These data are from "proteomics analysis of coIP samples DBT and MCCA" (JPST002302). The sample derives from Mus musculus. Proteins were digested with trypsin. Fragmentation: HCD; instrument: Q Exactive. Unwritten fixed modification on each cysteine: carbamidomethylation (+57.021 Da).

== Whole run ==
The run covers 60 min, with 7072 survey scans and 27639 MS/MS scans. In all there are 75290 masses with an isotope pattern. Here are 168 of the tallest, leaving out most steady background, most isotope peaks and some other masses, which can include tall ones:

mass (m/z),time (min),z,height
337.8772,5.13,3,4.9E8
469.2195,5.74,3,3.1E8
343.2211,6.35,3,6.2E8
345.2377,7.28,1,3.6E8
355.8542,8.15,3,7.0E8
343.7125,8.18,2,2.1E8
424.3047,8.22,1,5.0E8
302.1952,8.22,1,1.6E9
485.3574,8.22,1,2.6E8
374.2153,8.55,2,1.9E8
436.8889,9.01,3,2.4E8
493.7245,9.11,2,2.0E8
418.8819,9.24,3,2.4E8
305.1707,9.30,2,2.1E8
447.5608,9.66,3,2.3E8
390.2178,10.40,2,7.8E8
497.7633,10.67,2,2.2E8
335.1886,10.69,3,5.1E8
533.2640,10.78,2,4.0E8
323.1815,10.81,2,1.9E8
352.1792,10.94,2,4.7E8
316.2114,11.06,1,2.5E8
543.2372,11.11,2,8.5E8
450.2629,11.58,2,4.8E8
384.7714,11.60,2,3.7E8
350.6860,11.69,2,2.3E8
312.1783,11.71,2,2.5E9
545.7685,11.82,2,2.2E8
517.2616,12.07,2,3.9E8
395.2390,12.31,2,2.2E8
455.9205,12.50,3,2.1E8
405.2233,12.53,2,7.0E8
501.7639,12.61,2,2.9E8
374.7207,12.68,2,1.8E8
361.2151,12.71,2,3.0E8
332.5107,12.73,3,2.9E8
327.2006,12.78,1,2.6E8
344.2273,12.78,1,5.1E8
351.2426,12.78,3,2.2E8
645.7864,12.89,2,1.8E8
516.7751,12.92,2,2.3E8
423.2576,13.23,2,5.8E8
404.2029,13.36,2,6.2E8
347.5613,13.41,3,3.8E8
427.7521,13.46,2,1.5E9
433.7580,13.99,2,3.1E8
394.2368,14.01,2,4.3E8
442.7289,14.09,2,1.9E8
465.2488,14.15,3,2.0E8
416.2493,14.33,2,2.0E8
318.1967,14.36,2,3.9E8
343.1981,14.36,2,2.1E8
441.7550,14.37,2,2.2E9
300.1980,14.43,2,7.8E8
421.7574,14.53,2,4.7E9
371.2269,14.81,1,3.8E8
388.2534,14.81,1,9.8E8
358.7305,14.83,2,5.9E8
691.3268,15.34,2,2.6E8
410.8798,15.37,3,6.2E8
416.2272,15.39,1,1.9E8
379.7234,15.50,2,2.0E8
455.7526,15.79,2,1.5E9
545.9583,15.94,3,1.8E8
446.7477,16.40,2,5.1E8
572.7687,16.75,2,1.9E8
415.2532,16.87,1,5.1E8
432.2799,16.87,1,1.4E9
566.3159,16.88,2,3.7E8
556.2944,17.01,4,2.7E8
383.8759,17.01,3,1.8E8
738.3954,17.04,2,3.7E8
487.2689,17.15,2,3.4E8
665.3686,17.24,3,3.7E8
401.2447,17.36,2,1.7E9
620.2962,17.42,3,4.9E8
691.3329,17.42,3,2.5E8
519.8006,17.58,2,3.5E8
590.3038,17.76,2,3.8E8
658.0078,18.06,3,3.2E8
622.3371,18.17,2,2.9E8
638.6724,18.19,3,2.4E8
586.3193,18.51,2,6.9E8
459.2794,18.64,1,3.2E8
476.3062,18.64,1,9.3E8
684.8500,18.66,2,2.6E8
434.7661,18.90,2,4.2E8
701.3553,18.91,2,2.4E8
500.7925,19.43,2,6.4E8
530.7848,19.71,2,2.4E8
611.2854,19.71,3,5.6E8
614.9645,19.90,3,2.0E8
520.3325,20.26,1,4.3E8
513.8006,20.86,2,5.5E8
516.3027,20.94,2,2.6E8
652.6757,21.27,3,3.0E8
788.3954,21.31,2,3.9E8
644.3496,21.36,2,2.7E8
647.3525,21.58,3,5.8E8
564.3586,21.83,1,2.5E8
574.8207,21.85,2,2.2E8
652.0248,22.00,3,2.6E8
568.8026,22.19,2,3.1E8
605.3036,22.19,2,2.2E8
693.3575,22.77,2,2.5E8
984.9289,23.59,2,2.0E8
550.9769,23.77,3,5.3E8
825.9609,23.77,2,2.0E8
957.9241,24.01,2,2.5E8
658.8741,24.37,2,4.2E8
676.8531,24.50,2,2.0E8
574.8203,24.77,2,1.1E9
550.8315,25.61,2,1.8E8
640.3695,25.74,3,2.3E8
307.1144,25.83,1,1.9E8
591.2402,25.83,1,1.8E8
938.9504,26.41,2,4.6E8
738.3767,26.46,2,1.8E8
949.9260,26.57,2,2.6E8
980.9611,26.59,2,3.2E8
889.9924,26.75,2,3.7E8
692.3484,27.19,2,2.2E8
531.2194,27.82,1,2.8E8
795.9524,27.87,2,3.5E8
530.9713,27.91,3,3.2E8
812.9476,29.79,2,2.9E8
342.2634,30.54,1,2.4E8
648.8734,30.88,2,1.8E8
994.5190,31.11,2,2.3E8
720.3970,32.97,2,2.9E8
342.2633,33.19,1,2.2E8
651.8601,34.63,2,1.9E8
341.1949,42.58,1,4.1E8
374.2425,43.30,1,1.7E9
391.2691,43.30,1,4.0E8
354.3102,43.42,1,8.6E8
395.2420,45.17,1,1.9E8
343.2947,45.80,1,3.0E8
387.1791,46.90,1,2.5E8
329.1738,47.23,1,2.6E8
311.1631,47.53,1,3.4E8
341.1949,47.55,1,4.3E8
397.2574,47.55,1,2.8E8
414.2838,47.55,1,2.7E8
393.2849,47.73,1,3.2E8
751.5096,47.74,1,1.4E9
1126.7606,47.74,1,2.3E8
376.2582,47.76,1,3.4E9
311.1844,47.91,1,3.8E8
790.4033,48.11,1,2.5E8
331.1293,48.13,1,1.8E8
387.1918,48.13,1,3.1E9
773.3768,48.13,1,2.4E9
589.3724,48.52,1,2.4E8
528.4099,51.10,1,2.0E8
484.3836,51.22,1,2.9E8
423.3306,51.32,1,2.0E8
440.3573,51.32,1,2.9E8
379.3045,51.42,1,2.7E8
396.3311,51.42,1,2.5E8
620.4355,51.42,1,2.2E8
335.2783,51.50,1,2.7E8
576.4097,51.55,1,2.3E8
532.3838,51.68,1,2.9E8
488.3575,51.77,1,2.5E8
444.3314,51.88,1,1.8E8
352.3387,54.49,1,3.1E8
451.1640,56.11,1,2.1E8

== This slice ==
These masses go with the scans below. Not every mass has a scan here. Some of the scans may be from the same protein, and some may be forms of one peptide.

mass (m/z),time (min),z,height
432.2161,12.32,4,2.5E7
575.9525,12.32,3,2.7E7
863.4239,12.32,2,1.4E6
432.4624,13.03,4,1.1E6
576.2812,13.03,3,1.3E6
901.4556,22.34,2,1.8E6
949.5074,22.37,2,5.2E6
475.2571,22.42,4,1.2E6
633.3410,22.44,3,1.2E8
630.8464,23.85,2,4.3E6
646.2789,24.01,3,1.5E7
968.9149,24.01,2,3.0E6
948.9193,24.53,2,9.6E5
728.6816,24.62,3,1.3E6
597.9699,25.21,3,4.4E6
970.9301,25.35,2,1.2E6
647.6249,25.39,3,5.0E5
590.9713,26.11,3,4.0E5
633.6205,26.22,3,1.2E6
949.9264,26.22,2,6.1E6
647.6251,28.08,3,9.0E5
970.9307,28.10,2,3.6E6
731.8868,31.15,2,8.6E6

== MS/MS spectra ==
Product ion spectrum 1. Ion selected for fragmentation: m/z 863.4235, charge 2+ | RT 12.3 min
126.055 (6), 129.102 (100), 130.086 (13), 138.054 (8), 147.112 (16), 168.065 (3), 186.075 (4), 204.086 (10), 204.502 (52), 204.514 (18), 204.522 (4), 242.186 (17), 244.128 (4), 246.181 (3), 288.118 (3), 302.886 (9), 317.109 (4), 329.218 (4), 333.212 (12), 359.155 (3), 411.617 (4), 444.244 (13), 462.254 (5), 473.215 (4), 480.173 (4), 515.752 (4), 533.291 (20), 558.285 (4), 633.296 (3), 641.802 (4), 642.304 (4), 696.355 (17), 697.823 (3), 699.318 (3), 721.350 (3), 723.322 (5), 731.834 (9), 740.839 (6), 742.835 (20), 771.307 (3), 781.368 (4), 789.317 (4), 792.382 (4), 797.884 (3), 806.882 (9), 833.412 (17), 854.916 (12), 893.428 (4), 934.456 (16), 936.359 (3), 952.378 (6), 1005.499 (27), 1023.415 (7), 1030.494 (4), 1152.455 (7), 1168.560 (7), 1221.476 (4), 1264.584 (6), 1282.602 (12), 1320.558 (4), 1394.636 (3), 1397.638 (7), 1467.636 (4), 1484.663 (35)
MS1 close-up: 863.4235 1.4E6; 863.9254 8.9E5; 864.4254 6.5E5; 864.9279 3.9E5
Best match: LKSDNYATHYAESVK
Match confidence: 99%
Not ruled out: n/a
Protein: Immmunoglobulin heavy chain variable region (U5JE43)
Matched peaks: 129.102 = y1-H2O, 130.086 = y1-NH3, 147.112 = y1, 242.186 = b2, 246.181 = y2, 288.118 = AES internal, 317.109 = SDN internal, 329.218 = b3, 333.212 = y3, 444.244 = b4, 462.254 = y4, 473.215 = YATH internal, 480.173 = SDNY internal, 515.752 = b9++, 533.291 = y5, 558.285 = b5, 633.296 = y11-NH3++, 641.802 = y11++, 642.304 = y11++ iso1, 696.355 = y6, 699.318 = y12++, 721.350 = b6, 731.834 = b13-H2O++, 740.839 = b13++, 742.835 = y13++, 781.368 = b14-H2O++, 792.382 = b7, 797.884 = y14-H2O++, 806.882 = y14++, 833.412 = y7, 854.916 = precursor-NH3++, 893.428 = b8, 934.456 = y8, 1005.499 = y9, 1030.494 = b9, 1168.560 = y10, 1264.584 = b11, 1282.602 = y11, 1397.638 = y12, 1467.636 = y13-NH3, 1484.663 = y13

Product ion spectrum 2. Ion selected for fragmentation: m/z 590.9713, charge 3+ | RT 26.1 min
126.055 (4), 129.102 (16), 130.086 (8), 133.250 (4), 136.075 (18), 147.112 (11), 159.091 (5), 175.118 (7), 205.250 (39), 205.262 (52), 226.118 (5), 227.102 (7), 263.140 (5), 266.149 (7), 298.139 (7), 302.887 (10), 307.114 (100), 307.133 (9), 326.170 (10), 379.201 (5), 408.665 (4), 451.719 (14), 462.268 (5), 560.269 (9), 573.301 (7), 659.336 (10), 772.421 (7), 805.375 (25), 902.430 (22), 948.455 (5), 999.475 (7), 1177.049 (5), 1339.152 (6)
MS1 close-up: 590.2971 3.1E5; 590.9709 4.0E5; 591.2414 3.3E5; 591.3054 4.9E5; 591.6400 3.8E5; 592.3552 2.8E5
Best match: APQ[Deamidated]VYVLPPPAEEMTK
Match confidence: 95%
Not ruled out: n/a
Protein: Ig-like domain-containing protein (Q9D8L4)
Matched peaks: 129.102 = y1-H2O, 130.086 = y1-NH3, 136.075 = Imm-Y, 147.112 = y1, 266.149 = PPA internal, 298.139 = b3, 326.170 = PQ[Deamidated]V internal, 379.201 = y3, 451.719 = y8++, 560.269 = b5, 659.336 = b6, 772.421 = b7, 805.375 = y7, 902.430 = y8, 999.475 = y9

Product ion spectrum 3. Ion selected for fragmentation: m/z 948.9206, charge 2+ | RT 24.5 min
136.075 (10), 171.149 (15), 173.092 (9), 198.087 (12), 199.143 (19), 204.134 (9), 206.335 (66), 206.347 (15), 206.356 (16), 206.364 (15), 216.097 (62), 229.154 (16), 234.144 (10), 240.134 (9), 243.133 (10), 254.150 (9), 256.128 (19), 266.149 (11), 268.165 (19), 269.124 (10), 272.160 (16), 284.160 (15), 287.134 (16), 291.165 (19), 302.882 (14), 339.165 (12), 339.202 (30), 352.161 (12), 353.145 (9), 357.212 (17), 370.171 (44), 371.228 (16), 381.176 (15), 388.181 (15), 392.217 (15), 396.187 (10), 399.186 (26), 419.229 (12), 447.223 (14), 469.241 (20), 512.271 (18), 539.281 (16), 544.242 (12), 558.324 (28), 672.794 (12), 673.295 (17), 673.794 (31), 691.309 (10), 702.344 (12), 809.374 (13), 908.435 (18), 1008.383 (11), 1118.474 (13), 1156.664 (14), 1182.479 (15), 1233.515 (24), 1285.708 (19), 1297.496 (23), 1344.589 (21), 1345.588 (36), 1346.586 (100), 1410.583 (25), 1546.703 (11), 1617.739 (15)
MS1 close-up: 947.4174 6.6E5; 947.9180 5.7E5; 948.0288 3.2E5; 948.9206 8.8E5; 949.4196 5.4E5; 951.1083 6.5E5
Best match: NTATVLDSD[Dehydrated]GSYFM[Oxidation]YSK
Match confidence: 50%
Not ruled out: NTATVLDS[Dehydrated]DGSYFM[Oxidation]YSK 20%; NTATVLDSDGS[Dehydrated]YFM[Oxidation]YSK 15%
Localization is not certain.
Protein: Ig-like domain-containing protein (Q9D8L4)
Matched peaks under the best match: 136.075 = Imm-Y, 198.087 = b2-H2O, 216.097 = b2, 234.144 = y2, 254.150 = ATV-H2O internal, 269.124 = b3-H2O, 272.160 = ATV internal, 287.134 = b3, 370.171 = b4-H2O, 388.181 = b4, 469.241 = b5-H2O, 544.242 = y4, 673.295 = y5-H2O, 691.309 = y5, 1118.474 = y10-CH4SO, 1182.479 = y10, 1297.496 = y11, 1346.586 = y12-CH4SO, 1410.583 = y12, 1546.703 = y14-CH4SO, 1617.739 = y15-CH4SO

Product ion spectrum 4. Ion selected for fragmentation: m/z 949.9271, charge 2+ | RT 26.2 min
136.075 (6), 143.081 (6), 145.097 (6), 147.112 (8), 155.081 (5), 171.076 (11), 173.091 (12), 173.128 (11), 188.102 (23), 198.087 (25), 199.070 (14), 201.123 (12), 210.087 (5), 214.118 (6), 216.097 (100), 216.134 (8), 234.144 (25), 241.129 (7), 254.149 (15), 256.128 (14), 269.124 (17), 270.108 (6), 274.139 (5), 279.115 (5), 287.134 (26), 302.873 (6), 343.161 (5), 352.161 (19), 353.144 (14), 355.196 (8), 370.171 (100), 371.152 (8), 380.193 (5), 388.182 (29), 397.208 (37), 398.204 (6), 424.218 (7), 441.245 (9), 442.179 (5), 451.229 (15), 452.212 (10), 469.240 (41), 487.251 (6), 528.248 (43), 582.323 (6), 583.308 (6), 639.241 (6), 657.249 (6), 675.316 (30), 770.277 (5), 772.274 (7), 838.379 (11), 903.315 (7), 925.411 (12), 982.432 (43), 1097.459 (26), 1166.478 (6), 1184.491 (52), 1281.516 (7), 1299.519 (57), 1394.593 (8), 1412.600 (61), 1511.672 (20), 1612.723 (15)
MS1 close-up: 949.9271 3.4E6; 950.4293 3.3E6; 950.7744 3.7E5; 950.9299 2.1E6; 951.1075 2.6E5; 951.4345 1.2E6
Best match: NTATVLDSDGSYFMYSK
Match confidence: 99%
Not ruled out: n/a
Protein: Ig-like domain-containing protein (Q9D8L4)
Matched peaks: 136.075 = Imm-Y, 145.097 = TA-CO internal, 147.112 = y1, 155.081 = TA-H2O internal, 173.091 = TA internal, 173.128 = TV-CO internal, 188.102 = a2, 198.087 = b2-H2O, 199.070 = b2-NH3, 201.123 = TV internal, 216.097 = b2, 216.134 = y2-H2O, 234.144 = y2, 256.128 = TAT-H2O internal, 269.124 = b3-H2O, 270.108 = b3-NH3, 274.139 = TAT internal, 279.115 = FM internal, 287.134 = b3, 370.171 = b4-H2O, 371.152 = b4-NH3, 388.182 = b4, 397.208 = y3, 442.179 = YFM internal, 469.240 = b5-H2O, 487.251 = b5, 528.248 = y4, 582.323 = b6-H2O, 583.308 = b6-NH3, 675.316 = y5, 838.379 = y6, 925.411 = y7, 982.432 = y8, 1097.459 = y9, 1166.478 = y10-H2O, 1184.491 = y10, 1281.516 = y11-H2O, 1299.519 = y11, 1394.593 = y12-H2O, 1412.600 = y12, 1511.672 = y13, 1612.723 = y14

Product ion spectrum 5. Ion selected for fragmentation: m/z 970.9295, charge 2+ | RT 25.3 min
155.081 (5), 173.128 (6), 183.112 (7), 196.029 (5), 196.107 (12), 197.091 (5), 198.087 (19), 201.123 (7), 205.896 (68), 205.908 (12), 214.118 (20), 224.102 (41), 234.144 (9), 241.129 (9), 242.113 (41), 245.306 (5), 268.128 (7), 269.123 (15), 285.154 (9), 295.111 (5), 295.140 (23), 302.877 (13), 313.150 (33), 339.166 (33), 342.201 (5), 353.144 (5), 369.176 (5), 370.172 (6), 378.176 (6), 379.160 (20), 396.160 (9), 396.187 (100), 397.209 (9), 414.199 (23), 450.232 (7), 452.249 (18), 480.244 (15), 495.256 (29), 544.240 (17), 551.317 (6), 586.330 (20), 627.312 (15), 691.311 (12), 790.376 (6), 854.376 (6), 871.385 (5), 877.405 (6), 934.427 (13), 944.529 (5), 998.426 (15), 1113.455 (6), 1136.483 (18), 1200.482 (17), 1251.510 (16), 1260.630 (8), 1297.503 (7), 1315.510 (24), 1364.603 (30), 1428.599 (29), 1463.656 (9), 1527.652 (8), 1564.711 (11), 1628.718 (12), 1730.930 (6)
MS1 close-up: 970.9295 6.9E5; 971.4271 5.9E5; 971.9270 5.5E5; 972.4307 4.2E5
Best match: [Delta:H(2)C(2)]-NTATVLDSDGSYFM[Oxidation]YSK
Match confidence: 90%
Not ruled out: n/a
Protein: Ig-like domain-containing protein (Q9D8L4)
Matched peaks: 173.128 = TV-CO internal, 183.112 = TV-H2O internal, 201.123 = TV internal, 214.118 = a2, 224.102 = b2-H2O, 234.144 = y2, 242.113 = b2, 285.154 = a3, 295.111 = FM[Oxidation] internal, 295.140 = b3-H2O, 313.150 = b3, 396.187 = b4-H2O, 397.209 = y3, 414.199 = b4, 480.244 = y4-CH4SO, 495.256 = b5-H2O, 544.240 = y4, 627.312 = y5-CH4SO, 691.311 = y5, 790.376 = y6-CH4SO, 854.376 = y6, 877.405 = y7-CH4SO, 934.427 = y8-CH4SO, 998.426 = y8, 1113.455 = y9, 1136.483 = y10-CH4SO, 1200.482 = y10, 1251.510 = y11-CH4SO, 1297.503 = y11-H2O, 1315.510 = y11, 1364.603 = y12-CH4SO, 1428.599 = y12, 1527.652 = y13, 1564.711 = y14-CH4SO, 1628.718 = y14

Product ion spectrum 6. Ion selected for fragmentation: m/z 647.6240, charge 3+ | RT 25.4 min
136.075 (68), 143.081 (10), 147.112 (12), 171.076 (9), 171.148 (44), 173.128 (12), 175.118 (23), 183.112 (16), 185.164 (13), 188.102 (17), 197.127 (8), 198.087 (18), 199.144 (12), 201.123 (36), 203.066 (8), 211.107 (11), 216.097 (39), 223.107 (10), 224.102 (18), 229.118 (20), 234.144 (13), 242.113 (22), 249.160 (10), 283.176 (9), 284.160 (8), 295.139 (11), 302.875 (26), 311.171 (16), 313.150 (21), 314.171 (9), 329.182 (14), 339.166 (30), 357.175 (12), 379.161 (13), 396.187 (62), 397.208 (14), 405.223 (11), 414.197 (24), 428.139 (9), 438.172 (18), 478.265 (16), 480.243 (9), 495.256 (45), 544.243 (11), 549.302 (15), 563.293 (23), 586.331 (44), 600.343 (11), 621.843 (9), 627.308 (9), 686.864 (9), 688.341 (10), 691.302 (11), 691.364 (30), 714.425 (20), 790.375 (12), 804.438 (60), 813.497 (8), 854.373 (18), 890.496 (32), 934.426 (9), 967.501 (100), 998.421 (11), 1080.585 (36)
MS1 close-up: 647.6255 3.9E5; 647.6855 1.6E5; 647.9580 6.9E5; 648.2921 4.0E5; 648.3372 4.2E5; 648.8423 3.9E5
The same neutral mass as scan 5, in a different charge state and at about the same time. Shared peaks include that scan's b2, b3, b4, y2, y3, y4, y6 and y8.
Best match: [Delta:H(2)C(2)]-NTATVLDSDGSYFM[Oxidation]YSK
Match confidence: 90%
Not ruled out: n/a
Protein: Ig-like domain-containing protein (Q9D8L4)
Matched peaks: 136.075 = Imm-Y, 147.112 = y1, 224.102 = b2-H2O, 234.144 = y2, 242.113 = b2, 295.139 = b3-H2O, 313.150 = b3, 396.187 = b4-H2O, 397.208 = y3, 414.197 = b4, 480.243 = y4-CH4SO, 495.256 = b5-H2O, 544.243 = y4, 627.308 = y5-CH4SO, 790.375 = y6-CH4SO, 854.373 = y6, 934.426 = y8-CH4SO, 998.421 = y8

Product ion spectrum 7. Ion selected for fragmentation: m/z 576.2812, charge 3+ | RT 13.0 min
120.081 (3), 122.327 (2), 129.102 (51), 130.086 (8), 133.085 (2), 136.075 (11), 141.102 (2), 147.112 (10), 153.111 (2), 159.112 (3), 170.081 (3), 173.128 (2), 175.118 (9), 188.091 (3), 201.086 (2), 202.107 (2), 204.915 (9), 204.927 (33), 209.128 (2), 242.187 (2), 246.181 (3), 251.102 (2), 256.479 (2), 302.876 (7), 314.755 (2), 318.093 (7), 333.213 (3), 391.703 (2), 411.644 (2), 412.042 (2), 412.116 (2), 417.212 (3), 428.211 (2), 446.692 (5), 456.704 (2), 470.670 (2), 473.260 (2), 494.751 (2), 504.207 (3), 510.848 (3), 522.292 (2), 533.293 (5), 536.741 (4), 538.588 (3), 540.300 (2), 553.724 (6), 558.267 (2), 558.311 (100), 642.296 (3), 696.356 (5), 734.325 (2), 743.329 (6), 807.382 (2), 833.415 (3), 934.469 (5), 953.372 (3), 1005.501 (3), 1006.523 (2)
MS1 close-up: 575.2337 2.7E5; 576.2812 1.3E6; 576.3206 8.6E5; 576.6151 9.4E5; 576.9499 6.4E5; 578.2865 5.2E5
Against scan 1, this peptide measures about 0.99 Da heavier. Shared peaks include scan 1's y1, y2, y3, y5, y6, y7, y8 and y9. Moved by the same mass, divided by the ion's charge: scan 1's y11++ to 642.296, y13++ to 743.329, y14++ to 807.382.
Best match: LKSDN[Deamidated]YATHYAESVK
Match confidence: 95%
Not ruled out: n/a
Protein: Immmunoglobulin heavy chain variable region (U5JE43)
Matched peaks: 129.102 = y1-H2O, 130.086 = y1-NH3, 136.075 = Imm-Y, 147.112 = y1, 242.187 = b2, 246.181 = y2, 333.213 = y3, 417.212 = y7++, 533.293 = y5, 538.588 = y14+++, 642.296 = y11++, 696.356 = y6, 734.325 = y13-H2O++, 743.329 = y13++, 807.382 = y14++, 833.415 = y7, 934.469 = y8, 1005.501 = y9

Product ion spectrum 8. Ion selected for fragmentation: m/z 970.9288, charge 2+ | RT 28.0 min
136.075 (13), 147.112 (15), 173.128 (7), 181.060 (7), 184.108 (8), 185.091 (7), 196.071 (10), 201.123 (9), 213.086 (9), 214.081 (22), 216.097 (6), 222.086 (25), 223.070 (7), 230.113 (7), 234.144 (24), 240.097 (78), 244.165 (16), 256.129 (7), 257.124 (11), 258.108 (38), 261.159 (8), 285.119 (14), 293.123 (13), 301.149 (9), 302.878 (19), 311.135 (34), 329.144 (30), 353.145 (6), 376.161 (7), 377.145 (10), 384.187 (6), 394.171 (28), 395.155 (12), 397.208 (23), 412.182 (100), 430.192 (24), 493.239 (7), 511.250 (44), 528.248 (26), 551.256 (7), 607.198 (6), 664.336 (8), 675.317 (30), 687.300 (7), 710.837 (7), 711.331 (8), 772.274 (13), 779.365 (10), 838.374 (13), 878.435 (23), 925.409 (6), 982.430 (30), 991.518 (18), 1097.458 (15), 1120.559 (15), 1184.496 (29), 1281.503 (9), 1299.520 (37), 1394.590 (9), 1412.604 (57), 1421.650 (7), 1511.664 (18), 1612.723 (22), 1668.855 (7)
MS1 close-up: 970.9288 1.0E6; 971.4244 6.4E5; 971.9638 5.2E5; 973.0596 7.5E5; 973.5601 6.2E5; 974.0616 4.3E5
Relative to scan 4, this peptide measures about 42.00 Da heavier. Recurring here: that scan's y7, y8, y9, y10, y11, y12, y13 and y14. Shifted by that mass: that scan's b2 to 258.108, b3 to 329.144, b4 to 430.192.
Best match: [Acetyl]-NTATVLDSDGSYFMYSK
Match confidence: 90%
Not ruled out: n/a
Protein: Ig-like domain-containing protein (Q9D8L4)
Matched peaks: 136.075 = Imm-Y, 147.112 = y1, 173.128 = TV-CO internal, 201.123 = TV internal, 230.113 = a2, 234.144 = y2, 240.097 = b2-H2O, 258.108 = b2, 301.149 = a3, 311.135 = b3-H2O, 329.144 = b3, 397.208 = y3, 412.182 = b4-H2O, 430.192 = b4, 511.250 = b5-H2O, 528.248 = y4, 675.317 = y5, 838.374 = y6, 925.409 = y7, 982.430 = y8, 1097.458 = y9, 1184.496 = y10, 1281.503 = y11-H2O, 1299.520 = y11, 1394.590 = y12-H2O, 1412.604 = y12, 1511.664 = y13, 1612.723 = y14

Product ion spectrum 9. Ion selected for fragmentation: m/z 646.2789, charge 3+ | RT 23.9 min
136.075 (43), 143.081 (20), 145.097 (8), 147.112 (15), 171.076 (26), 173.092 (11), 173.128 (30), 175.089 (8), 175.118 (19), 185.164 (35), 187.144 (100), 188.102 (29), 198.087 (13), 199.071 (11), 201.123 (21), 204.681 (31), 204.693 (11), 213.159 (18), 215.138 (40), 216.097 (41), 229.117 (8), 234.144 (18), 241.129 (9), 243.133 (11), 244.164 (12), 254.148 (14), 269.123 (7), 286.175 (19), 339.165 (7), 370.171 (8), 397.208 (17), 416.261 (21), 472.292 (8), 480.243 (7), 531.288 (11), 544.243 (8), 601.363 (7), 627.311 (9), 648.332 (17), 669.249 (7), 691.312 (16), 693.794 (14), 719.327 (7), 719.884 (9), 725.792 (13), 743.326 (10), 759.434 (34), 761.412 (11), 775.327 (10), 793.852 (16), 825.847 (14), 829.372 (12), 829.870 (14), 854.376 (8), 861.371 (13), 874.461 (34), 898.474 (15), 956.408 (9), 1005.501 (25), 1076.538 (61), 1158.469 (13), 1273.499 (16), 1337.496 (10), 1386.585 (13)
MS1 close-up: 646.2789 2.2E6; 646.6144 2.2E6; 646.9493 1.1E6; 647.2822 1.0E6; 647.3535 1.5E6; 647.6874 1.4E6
Against scan 5, the neutral mass is about 4.03 Da lighter. Recurring here: that scan's y2, y3, y4, y5 and y6.
Best match: NTATVLDSDGSYFM[Oxidation]YSK with a sodium ion in place of a proton (+21.982 Da) (unlocalised)
Match confidence: 90%
Not ruled out: n/a
Protein: Ig-like domain-containing protein (Q9D8L4)
Matched peaks: 136.075 = Imm-Y, 147.112 = y1, 188.102 = a2, 198.087 = b2-H2O, 199.071 = b2-NH3, 216.097 = b2, 234.144 = y2, 269.123 = b3-H2O, 370.171 = b4-H2O, 397.208 = y3, 480.243 = y4-CH4SO, 544.243 = y4, 627.311 = y5-CH4SO, 669.249 = y11++, 691.312 = y5, 693.794 = y12-CH4SO++, 725.792 = y12++, 743.326 = y13-CH4SO++, 775.327 = y13++, 793.852 = y14-CH4SO++, 825.847 = y14++, 829.372 = y15-CH4SO++, 829.870 = y15-CH4SO++ iso1, 854.376 = y6, 861.371 = y15++, 1158.469 = y10-CH4SO, 1273.499 = y11-CH4SO, 1337.496 = y11, 1386.585 = y12-CH4SO

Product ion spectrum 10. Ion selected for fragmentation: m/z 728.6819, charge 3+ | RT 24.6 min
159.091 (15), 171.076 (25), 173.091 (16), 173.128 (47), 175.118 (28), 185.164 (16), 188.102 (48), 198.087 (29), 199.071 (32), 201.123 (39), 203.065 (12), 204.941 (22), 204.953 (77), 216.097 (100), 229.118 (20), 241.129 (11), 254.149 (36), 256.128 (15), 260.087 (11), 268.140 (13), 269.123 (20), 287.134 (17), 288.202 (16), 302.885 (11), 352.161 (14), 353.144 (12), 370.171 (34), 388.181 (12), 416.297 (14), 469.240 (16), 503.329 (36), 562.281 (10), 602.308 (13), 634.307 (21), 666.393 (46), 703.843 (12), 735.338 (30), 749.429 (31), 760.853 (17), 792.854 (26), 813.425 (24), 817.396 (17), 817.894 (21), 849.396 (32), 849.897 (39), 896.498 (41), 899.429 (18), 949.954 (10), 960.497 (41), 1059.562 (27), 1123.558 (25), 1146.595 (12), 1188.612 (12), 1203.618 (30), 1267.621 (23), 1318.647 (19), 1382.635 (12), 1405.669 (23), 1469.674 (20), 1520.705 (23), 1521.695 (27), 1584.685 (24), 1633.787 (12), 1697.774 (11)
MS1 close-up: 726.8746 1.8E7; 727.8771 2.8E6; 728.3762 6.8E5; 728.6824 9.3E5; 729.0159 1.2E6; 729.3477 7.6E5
Against scan 9, this peptide measures about 247.21 Da heavier. Recurring here: that scan's b2. Shifted by that mass, divided by the ion's charge: that scan's y11 to 1584.685 (y13 here), y11++ to 792.854 (y13++ here), y12++ to 849.396 (y14++ here).
Best match: NTATVLDSDGSYFM[Oxidation]YSKLR
Match confidence: 99%
Not ruled out: n/a
Protein: Ig-like domain-containing protein (Q9D8L4)
Matched peaks: 173.091 = TA internal, 173.128 = TV-CO internal, 175.118 = y1, 188.102 = a2, 198.087 = b2-H2O, 199.071 = b2-NH3, 201.123 = TV internal, 203.065 = DS internal, 216.097 = b2, 229.118 = LD internal, 260.087 = SDG internal, 269.123 = b3-H2O, 287.134 = b3, 288.202 = y2, 370.171 = b4-H2O, 388.181 = b4, 416.297 = y3, 469.240 = b5-H2O, 503.329 = y4, 562.281 = y8++, 602.308 = y10-CH4SO++, 634.307 = y10++, 666.393 = y5, 735.338 = y12++, 749.429 = y6-CH4SO, 760.853 = y13-CH4SO++, 792.854 = y13++, 813.425 = y6, 817.396 = y14-CH4SO++, 817.894 = y14-CH4SO++ iso1, 849.396 = y14++, 849.897 = y14++ iso1, 896.498 = y7-CH4SO, 960.497 = y7, 1059.562 = y8-CH4SO, 1123.558 = y8, 1146.595 = y9-CH4SO, 1203.618 = y10-CH4SO, 1267.621 = y10, 1318.647 = y11-CH4SO, 1382.635 = y11, 1405.669 = y12-CH4SO, 1469.674 = y12, 1520.705 = y13-CH4SO, 1584.685 = y13, 1633.787 = y14-CH4SO, 1697.774 = y14

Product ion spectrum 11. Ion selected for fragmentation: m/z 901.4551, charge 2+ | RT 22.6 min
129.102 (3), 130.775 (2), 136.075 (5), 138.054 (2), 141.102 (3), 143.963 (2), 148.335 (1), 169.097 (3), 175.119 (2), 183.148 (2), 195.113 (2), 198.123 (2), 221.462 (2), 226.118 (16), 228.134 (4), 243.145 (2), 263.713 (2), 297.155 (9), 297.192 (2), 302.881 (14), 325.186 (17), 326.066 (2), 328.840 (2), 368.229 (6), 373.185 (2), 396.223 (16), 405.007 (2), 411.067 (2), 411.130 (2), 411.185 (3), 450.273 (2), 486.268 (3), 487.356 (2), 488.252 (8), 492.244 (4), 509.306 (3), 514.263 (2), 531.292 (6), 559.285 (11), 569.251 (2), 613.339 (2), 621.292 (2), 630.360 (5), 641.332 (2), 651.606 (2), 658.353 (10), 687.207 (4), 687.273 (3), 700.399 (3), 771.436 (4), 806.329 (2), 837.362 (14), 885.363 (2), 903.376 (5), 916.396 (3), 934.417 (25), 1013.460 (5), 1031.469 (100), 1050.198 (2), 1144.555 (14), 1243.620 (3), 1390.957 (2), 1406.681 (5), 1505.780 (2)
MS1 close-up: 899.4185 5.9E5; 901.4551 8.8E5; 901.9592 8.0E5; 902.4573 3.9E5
Best match: APQVYVLPPPAEEM[Dioxidation]TK
Match confidence: 90%
Not ruled out: n/a
Protein: Ig-like domain-containing protein (Q9D8L4)
Matched peaks: 129.102 = y1-H2O, 136.075 = Imm-Y, 141.102 = a2, 169.097 = b2, 195.113 = PP internal, 198.123 = PQ-CO internal, 226.118 = PQ internal, 228.134 = QV internal, 297.155 = b3, 325.186 = PQV internal, 368.229 = a4, 396.223 = b4, 411.185 = y3, 488.252 = PQVY internal, 492.244 = PPPAE internal, 531.292 = a5, 559.285 = b5, 630.360 = a6, 641.332 = b6-NH3, 658.353 = b6, 700.399 = PQVYVL internal, 771.436 = b7, 837.362 = y7, 916.396 = y8-H2O, 934.417 = y8, 1013.460 = y9-H2O, 1031.469 = y9, 1144.555 = y10, 1243.620 = y11, 1406.681 = y12

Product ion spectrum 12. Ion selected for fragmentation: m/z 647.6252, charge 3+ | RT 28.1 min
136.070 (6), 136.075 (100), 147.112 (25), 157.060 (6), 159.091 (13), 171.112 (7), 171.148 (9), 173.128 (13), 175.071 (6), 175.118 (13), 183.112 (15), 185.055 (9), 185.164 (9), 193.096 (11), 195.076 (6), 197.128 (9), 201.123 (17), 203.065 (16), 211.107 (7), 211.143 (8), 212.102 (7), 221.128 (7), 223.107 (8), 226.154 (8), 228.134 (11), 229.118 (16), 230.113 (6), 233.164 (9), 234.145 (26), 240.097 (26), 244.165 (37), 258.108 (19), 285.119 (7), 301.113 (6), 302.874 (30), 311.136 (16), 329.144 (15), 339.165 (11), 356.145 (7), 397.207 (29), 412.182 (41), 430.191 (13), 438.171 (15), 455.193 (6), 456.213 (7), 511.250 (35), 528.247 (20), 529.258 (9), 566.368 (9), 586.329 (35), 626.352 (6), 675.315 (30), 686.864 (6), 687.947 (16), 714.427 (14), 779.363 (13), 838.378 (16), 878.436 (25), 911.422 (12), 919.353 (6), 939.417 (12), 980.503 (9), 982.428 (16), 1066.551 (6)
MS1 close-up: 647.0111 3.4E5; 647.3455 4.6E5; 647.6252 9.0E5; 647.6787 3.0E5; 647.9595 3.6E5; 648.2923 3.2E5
The same neutral mass as scan 8, at another charge and at about the same time. Recurring here: that scan's b4, y1, y2, y3, y4, y5, y6 and y8.
Best match: [Acetyl]-NTATVLDSDGSYFMYSK
Match confidence: 90%
Not ruled out: n/a
Protein: Ig-like domain-containing protein (Q9D8L4)
Matched peaks: 136.075 = Imm-Y, 147.112 = y1, 157.060 = b1, 173.128 = TV-CO internal, 175.071 = DS-CO internal, 183.112 = TV-H2O internal, 185.055 = DS-H2O internal, 201.123 = TV internal, 203.065 = DS internal, 229.118 = LD internal, 230.113 = a2, 234.145 = y2, 240.097 = b2-H2O, 258.108 = b2, 311.136 = b3-H2O, 329.144 = b3, 397.207 = y3, 412.182 = b4-H2O, 430.191 = b4, 455.193 = GSYF internal, 511.250 = b5-H2O, 528.247 = y4, 529.258 = b5, 675.315 = y5, 838.378 = y6, 982.428 = y8

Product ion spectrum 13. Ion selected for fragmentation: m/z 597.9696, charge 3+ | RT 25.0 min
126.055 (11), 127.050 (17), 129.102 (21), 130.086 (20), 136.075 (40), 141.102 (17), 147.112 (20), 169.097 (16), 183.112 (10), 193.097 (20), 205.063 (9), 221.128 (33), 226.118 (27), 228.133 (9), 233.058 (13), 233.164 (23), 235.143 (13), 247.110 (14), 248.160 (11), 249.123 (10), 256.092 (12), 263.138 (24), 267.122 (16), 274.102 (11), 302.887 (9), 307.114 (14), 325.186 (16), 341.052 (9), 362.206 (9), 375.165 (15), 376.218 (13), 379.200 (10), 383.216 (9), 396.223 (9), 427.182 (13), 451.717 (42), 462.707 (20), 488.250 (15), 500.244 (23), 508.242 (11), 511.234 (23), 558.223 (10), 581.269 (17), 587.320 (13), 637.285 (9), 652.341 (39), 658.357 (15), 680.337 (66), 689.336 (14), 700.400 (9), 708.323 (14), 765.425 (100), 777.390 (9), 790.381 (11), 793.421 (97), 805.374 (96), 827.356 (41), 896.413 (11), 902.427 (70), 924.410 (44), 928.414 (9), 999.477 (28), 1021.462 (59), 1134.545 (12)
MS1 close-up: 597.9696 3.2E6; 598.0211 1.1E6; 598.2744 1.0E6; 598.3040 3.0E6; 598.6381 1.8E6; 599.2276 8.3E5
Best match: none found

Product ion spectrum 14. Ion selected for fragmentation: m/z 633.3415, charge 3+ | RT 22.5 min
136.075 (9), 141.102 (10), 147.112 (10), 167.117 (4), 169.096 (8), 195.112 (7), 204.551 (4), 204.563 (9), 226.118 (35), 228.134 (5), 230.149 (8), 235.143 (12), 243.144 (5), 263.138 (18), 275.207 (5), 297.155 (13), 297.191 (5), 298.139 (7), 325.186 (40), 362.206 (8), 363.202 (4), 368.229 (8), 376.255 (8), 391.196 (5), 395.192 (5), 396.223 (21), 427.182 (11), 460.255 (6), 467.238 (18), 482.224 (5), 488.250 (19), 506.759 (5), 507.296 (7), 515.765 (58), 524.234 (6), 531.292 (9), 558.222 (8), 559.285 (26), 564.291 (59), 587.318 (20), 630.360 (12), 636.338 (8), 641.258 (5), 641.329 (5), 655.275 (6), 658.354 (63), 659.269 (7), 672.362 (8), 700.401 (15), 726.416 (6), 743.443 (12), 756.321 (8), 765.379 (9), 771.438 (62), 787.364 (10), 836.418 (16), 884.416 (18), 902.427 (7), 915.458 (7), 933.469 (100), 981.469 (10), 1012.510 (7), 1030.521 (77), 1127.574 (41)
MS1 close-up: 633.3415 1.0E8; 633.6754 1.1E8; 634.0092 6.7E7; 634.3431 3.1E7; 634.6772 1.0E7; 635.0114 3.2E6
Against scan 11, this peptide measures about 96.11 Da heavier. Shared peaks include that scan's b2, b3, b4, b5, b6 and b7. Shifted by that mass: that scan's y3 to 507.296 (y4 here), y7 to 933.469 (y8 here), y8 to 1030.521 (y9 here), y9 to 1127.574 (y10 here).
Best match: APQVYVLPPPAEEMTKK
Match confidence: 99%
Not ruled out: n/a
Protein: Ig-like domain-containing protein (Q9D8L4)
Matched peaks: 136.075 = Imm-Y, 141.102 = a2, 147.112 = y1, 167.117 = PP-CO internal, 169.096 = b2, 195.112 = PP internal, 226.118 = PQ internal, 228.134 = QV internal, 230.149 = TK internal, 235.143 = VY-CO internal, 263.138 = VY internal, 275.207 = y2, 297.155 = b3, 298.139 = PAE internal, 325.186 = PQV internal, 362.206 = VYV internal, 363.202 = PPPA internal, 368.229 = a4, 376.255 = y3, 391.196 = QVY internal, 395.192 = PPAE internal, 396.223 = b4, 427.182 = PAEE internal, 467.238 = y8++, 488.250 = PQVY internal, 506.759 = y9-H2O++, 507.296 = y4, 515.765 = y9++, 524.234 = PPAEE internal, 531.292 = a5, 558.222 = PAEEM internal, 559.285 = b5, 564.291 = y10++, 587.318 = PQVYV internal, 630.360 = a6, 636.338 = y5, 641.329 = b6-NH3, 655.275 = PPAEEM internal, 658.354 = b6, 659.269 = PAEEMT internal, 700.401 = PQVYVL internal, 743.443 = a7, 765.379 = y6, 771.438 = b7, 836.418 = y7, 915.458 = y8-H2O, 933.469 = y8, 1012.510 = y9-H2O, 1030.521 = y9, 1127.574 = y10

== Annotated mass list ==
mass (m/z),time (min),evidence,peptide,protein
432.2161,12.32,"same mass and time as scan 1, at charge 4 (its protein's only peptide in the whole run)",LKSDNYATHYAESVK,Immmunoglobulin heavy chain variable region (U5JE43) (rests on one peptide)
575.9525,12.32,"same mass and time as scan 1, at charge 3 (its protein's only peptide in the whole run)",LKSDNYATHYAESVK,Immmunoglobulin heavy chain variable region (U5JE43) (rests on one peptide)
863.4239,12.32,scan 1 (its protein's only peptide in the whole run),LKSDNYATHYAESVK,Immmunoglobulin heavy chain variable region (U5JE43) (rests on one peptide)
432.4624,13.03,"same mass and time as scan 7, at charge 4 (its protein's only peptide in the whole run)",LKSDN[Deamidated]YATHYAESVK,Immmunoglobulin heavy chain variable region (U5JE43) (rests on one peptide)
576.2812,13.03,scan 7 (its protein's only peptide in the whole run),LKSDN[Deamidated]YATHYAESVK,Immmunoglobulin heavy chain variable region (U5JE43) (rests on one peptide)
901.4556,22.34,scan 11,APQVYVLPPPAEEM[Dioxidation]TK,Ig-like domain-containing protein (Q9D8L4)
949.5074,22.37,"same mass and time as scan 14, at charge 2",APQVYVLPPPAEEMTKK,Ig-like domain-containing protein (Q9D8L4)
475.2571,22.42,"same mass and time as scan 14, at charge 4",APQVYVLPPPAEEMTKK,Ig-like domain-containing protein (Q9D8L4)
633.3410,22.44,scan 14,APQVYVLPPPAEEMTKK,Ig-like domain-containing protein (Q9D8L4)
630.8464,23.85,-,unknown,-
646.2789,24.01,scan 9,"NTATVLDSDGSYFM[Oxidation]YSK and a sodium ion in place of a proton (+21.982 Da), position not fixed by the fragments",Ig-like domain-containing protein (Q9D8L4)
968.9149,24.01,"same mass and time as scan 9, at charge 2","NTATVLDSDGSYFM[Oxidation]YSK, carrying a sodium ion in place of a proton (+21.982 Da) at an undetermined site",Ig-like domain-containing protein (Q9D8L4)
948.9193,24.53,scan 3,NTATVLDSD[Dehydrated]GSYFM[Oxidation]YSK (site uncertain),Ig-like domain-containing protein (Q9D8L4)
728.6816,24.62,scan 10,NTATVLDSDGSYFM[Oxidation]YSKLR,Ig-like domain-containing protein (Q9D8L4)
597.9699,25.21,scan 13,unknown,-
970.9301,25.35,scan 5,[Delta:H(2)C(2)]-NTATVLDSDGSYFM[Oxidation]YSK,Ig-like domain-containing protein (Q9D8L4)
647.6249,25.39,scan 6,[Delta:H(2)C(2)]-NTATVLDSDGSYFM[Oxidation]YSK,Ig-like domain-containing protein (Q9D8L4)
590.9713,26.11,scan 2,APQ[Deamidated]VYVLPPPAEEMTK,Ig-like domain-containing protein (Q9D8L4)
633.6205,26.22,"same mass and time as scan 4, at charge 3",NTATVLDSDGSYFMYSK,Ig-like domain-containing protein (Q9D8L4)
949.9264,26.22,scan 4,NTATVLDSDGSYFMYSK,Ig-like domain-containing protein (Q9D8L4)
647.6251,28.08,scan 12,[Acetyl]-NTATVLDSDGSYFMYSK,Ig-like domain-containing protein (Q9D8L4)
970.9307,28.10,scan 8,[Acetyl]-NTATVLDSDGSYFMYSK,Ig-like domain-containing protein (Q9D8L4)
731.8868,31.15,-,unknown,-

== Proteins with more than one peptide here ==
- Scans 2, 3, 4, 5, 6, 8, 9, 10, 11, 12 and 14: 4 peptides of Ig-like domain-containing protein (Q9D8L4). These scans cover residues 371-387 and 419-437 of its 473 residues.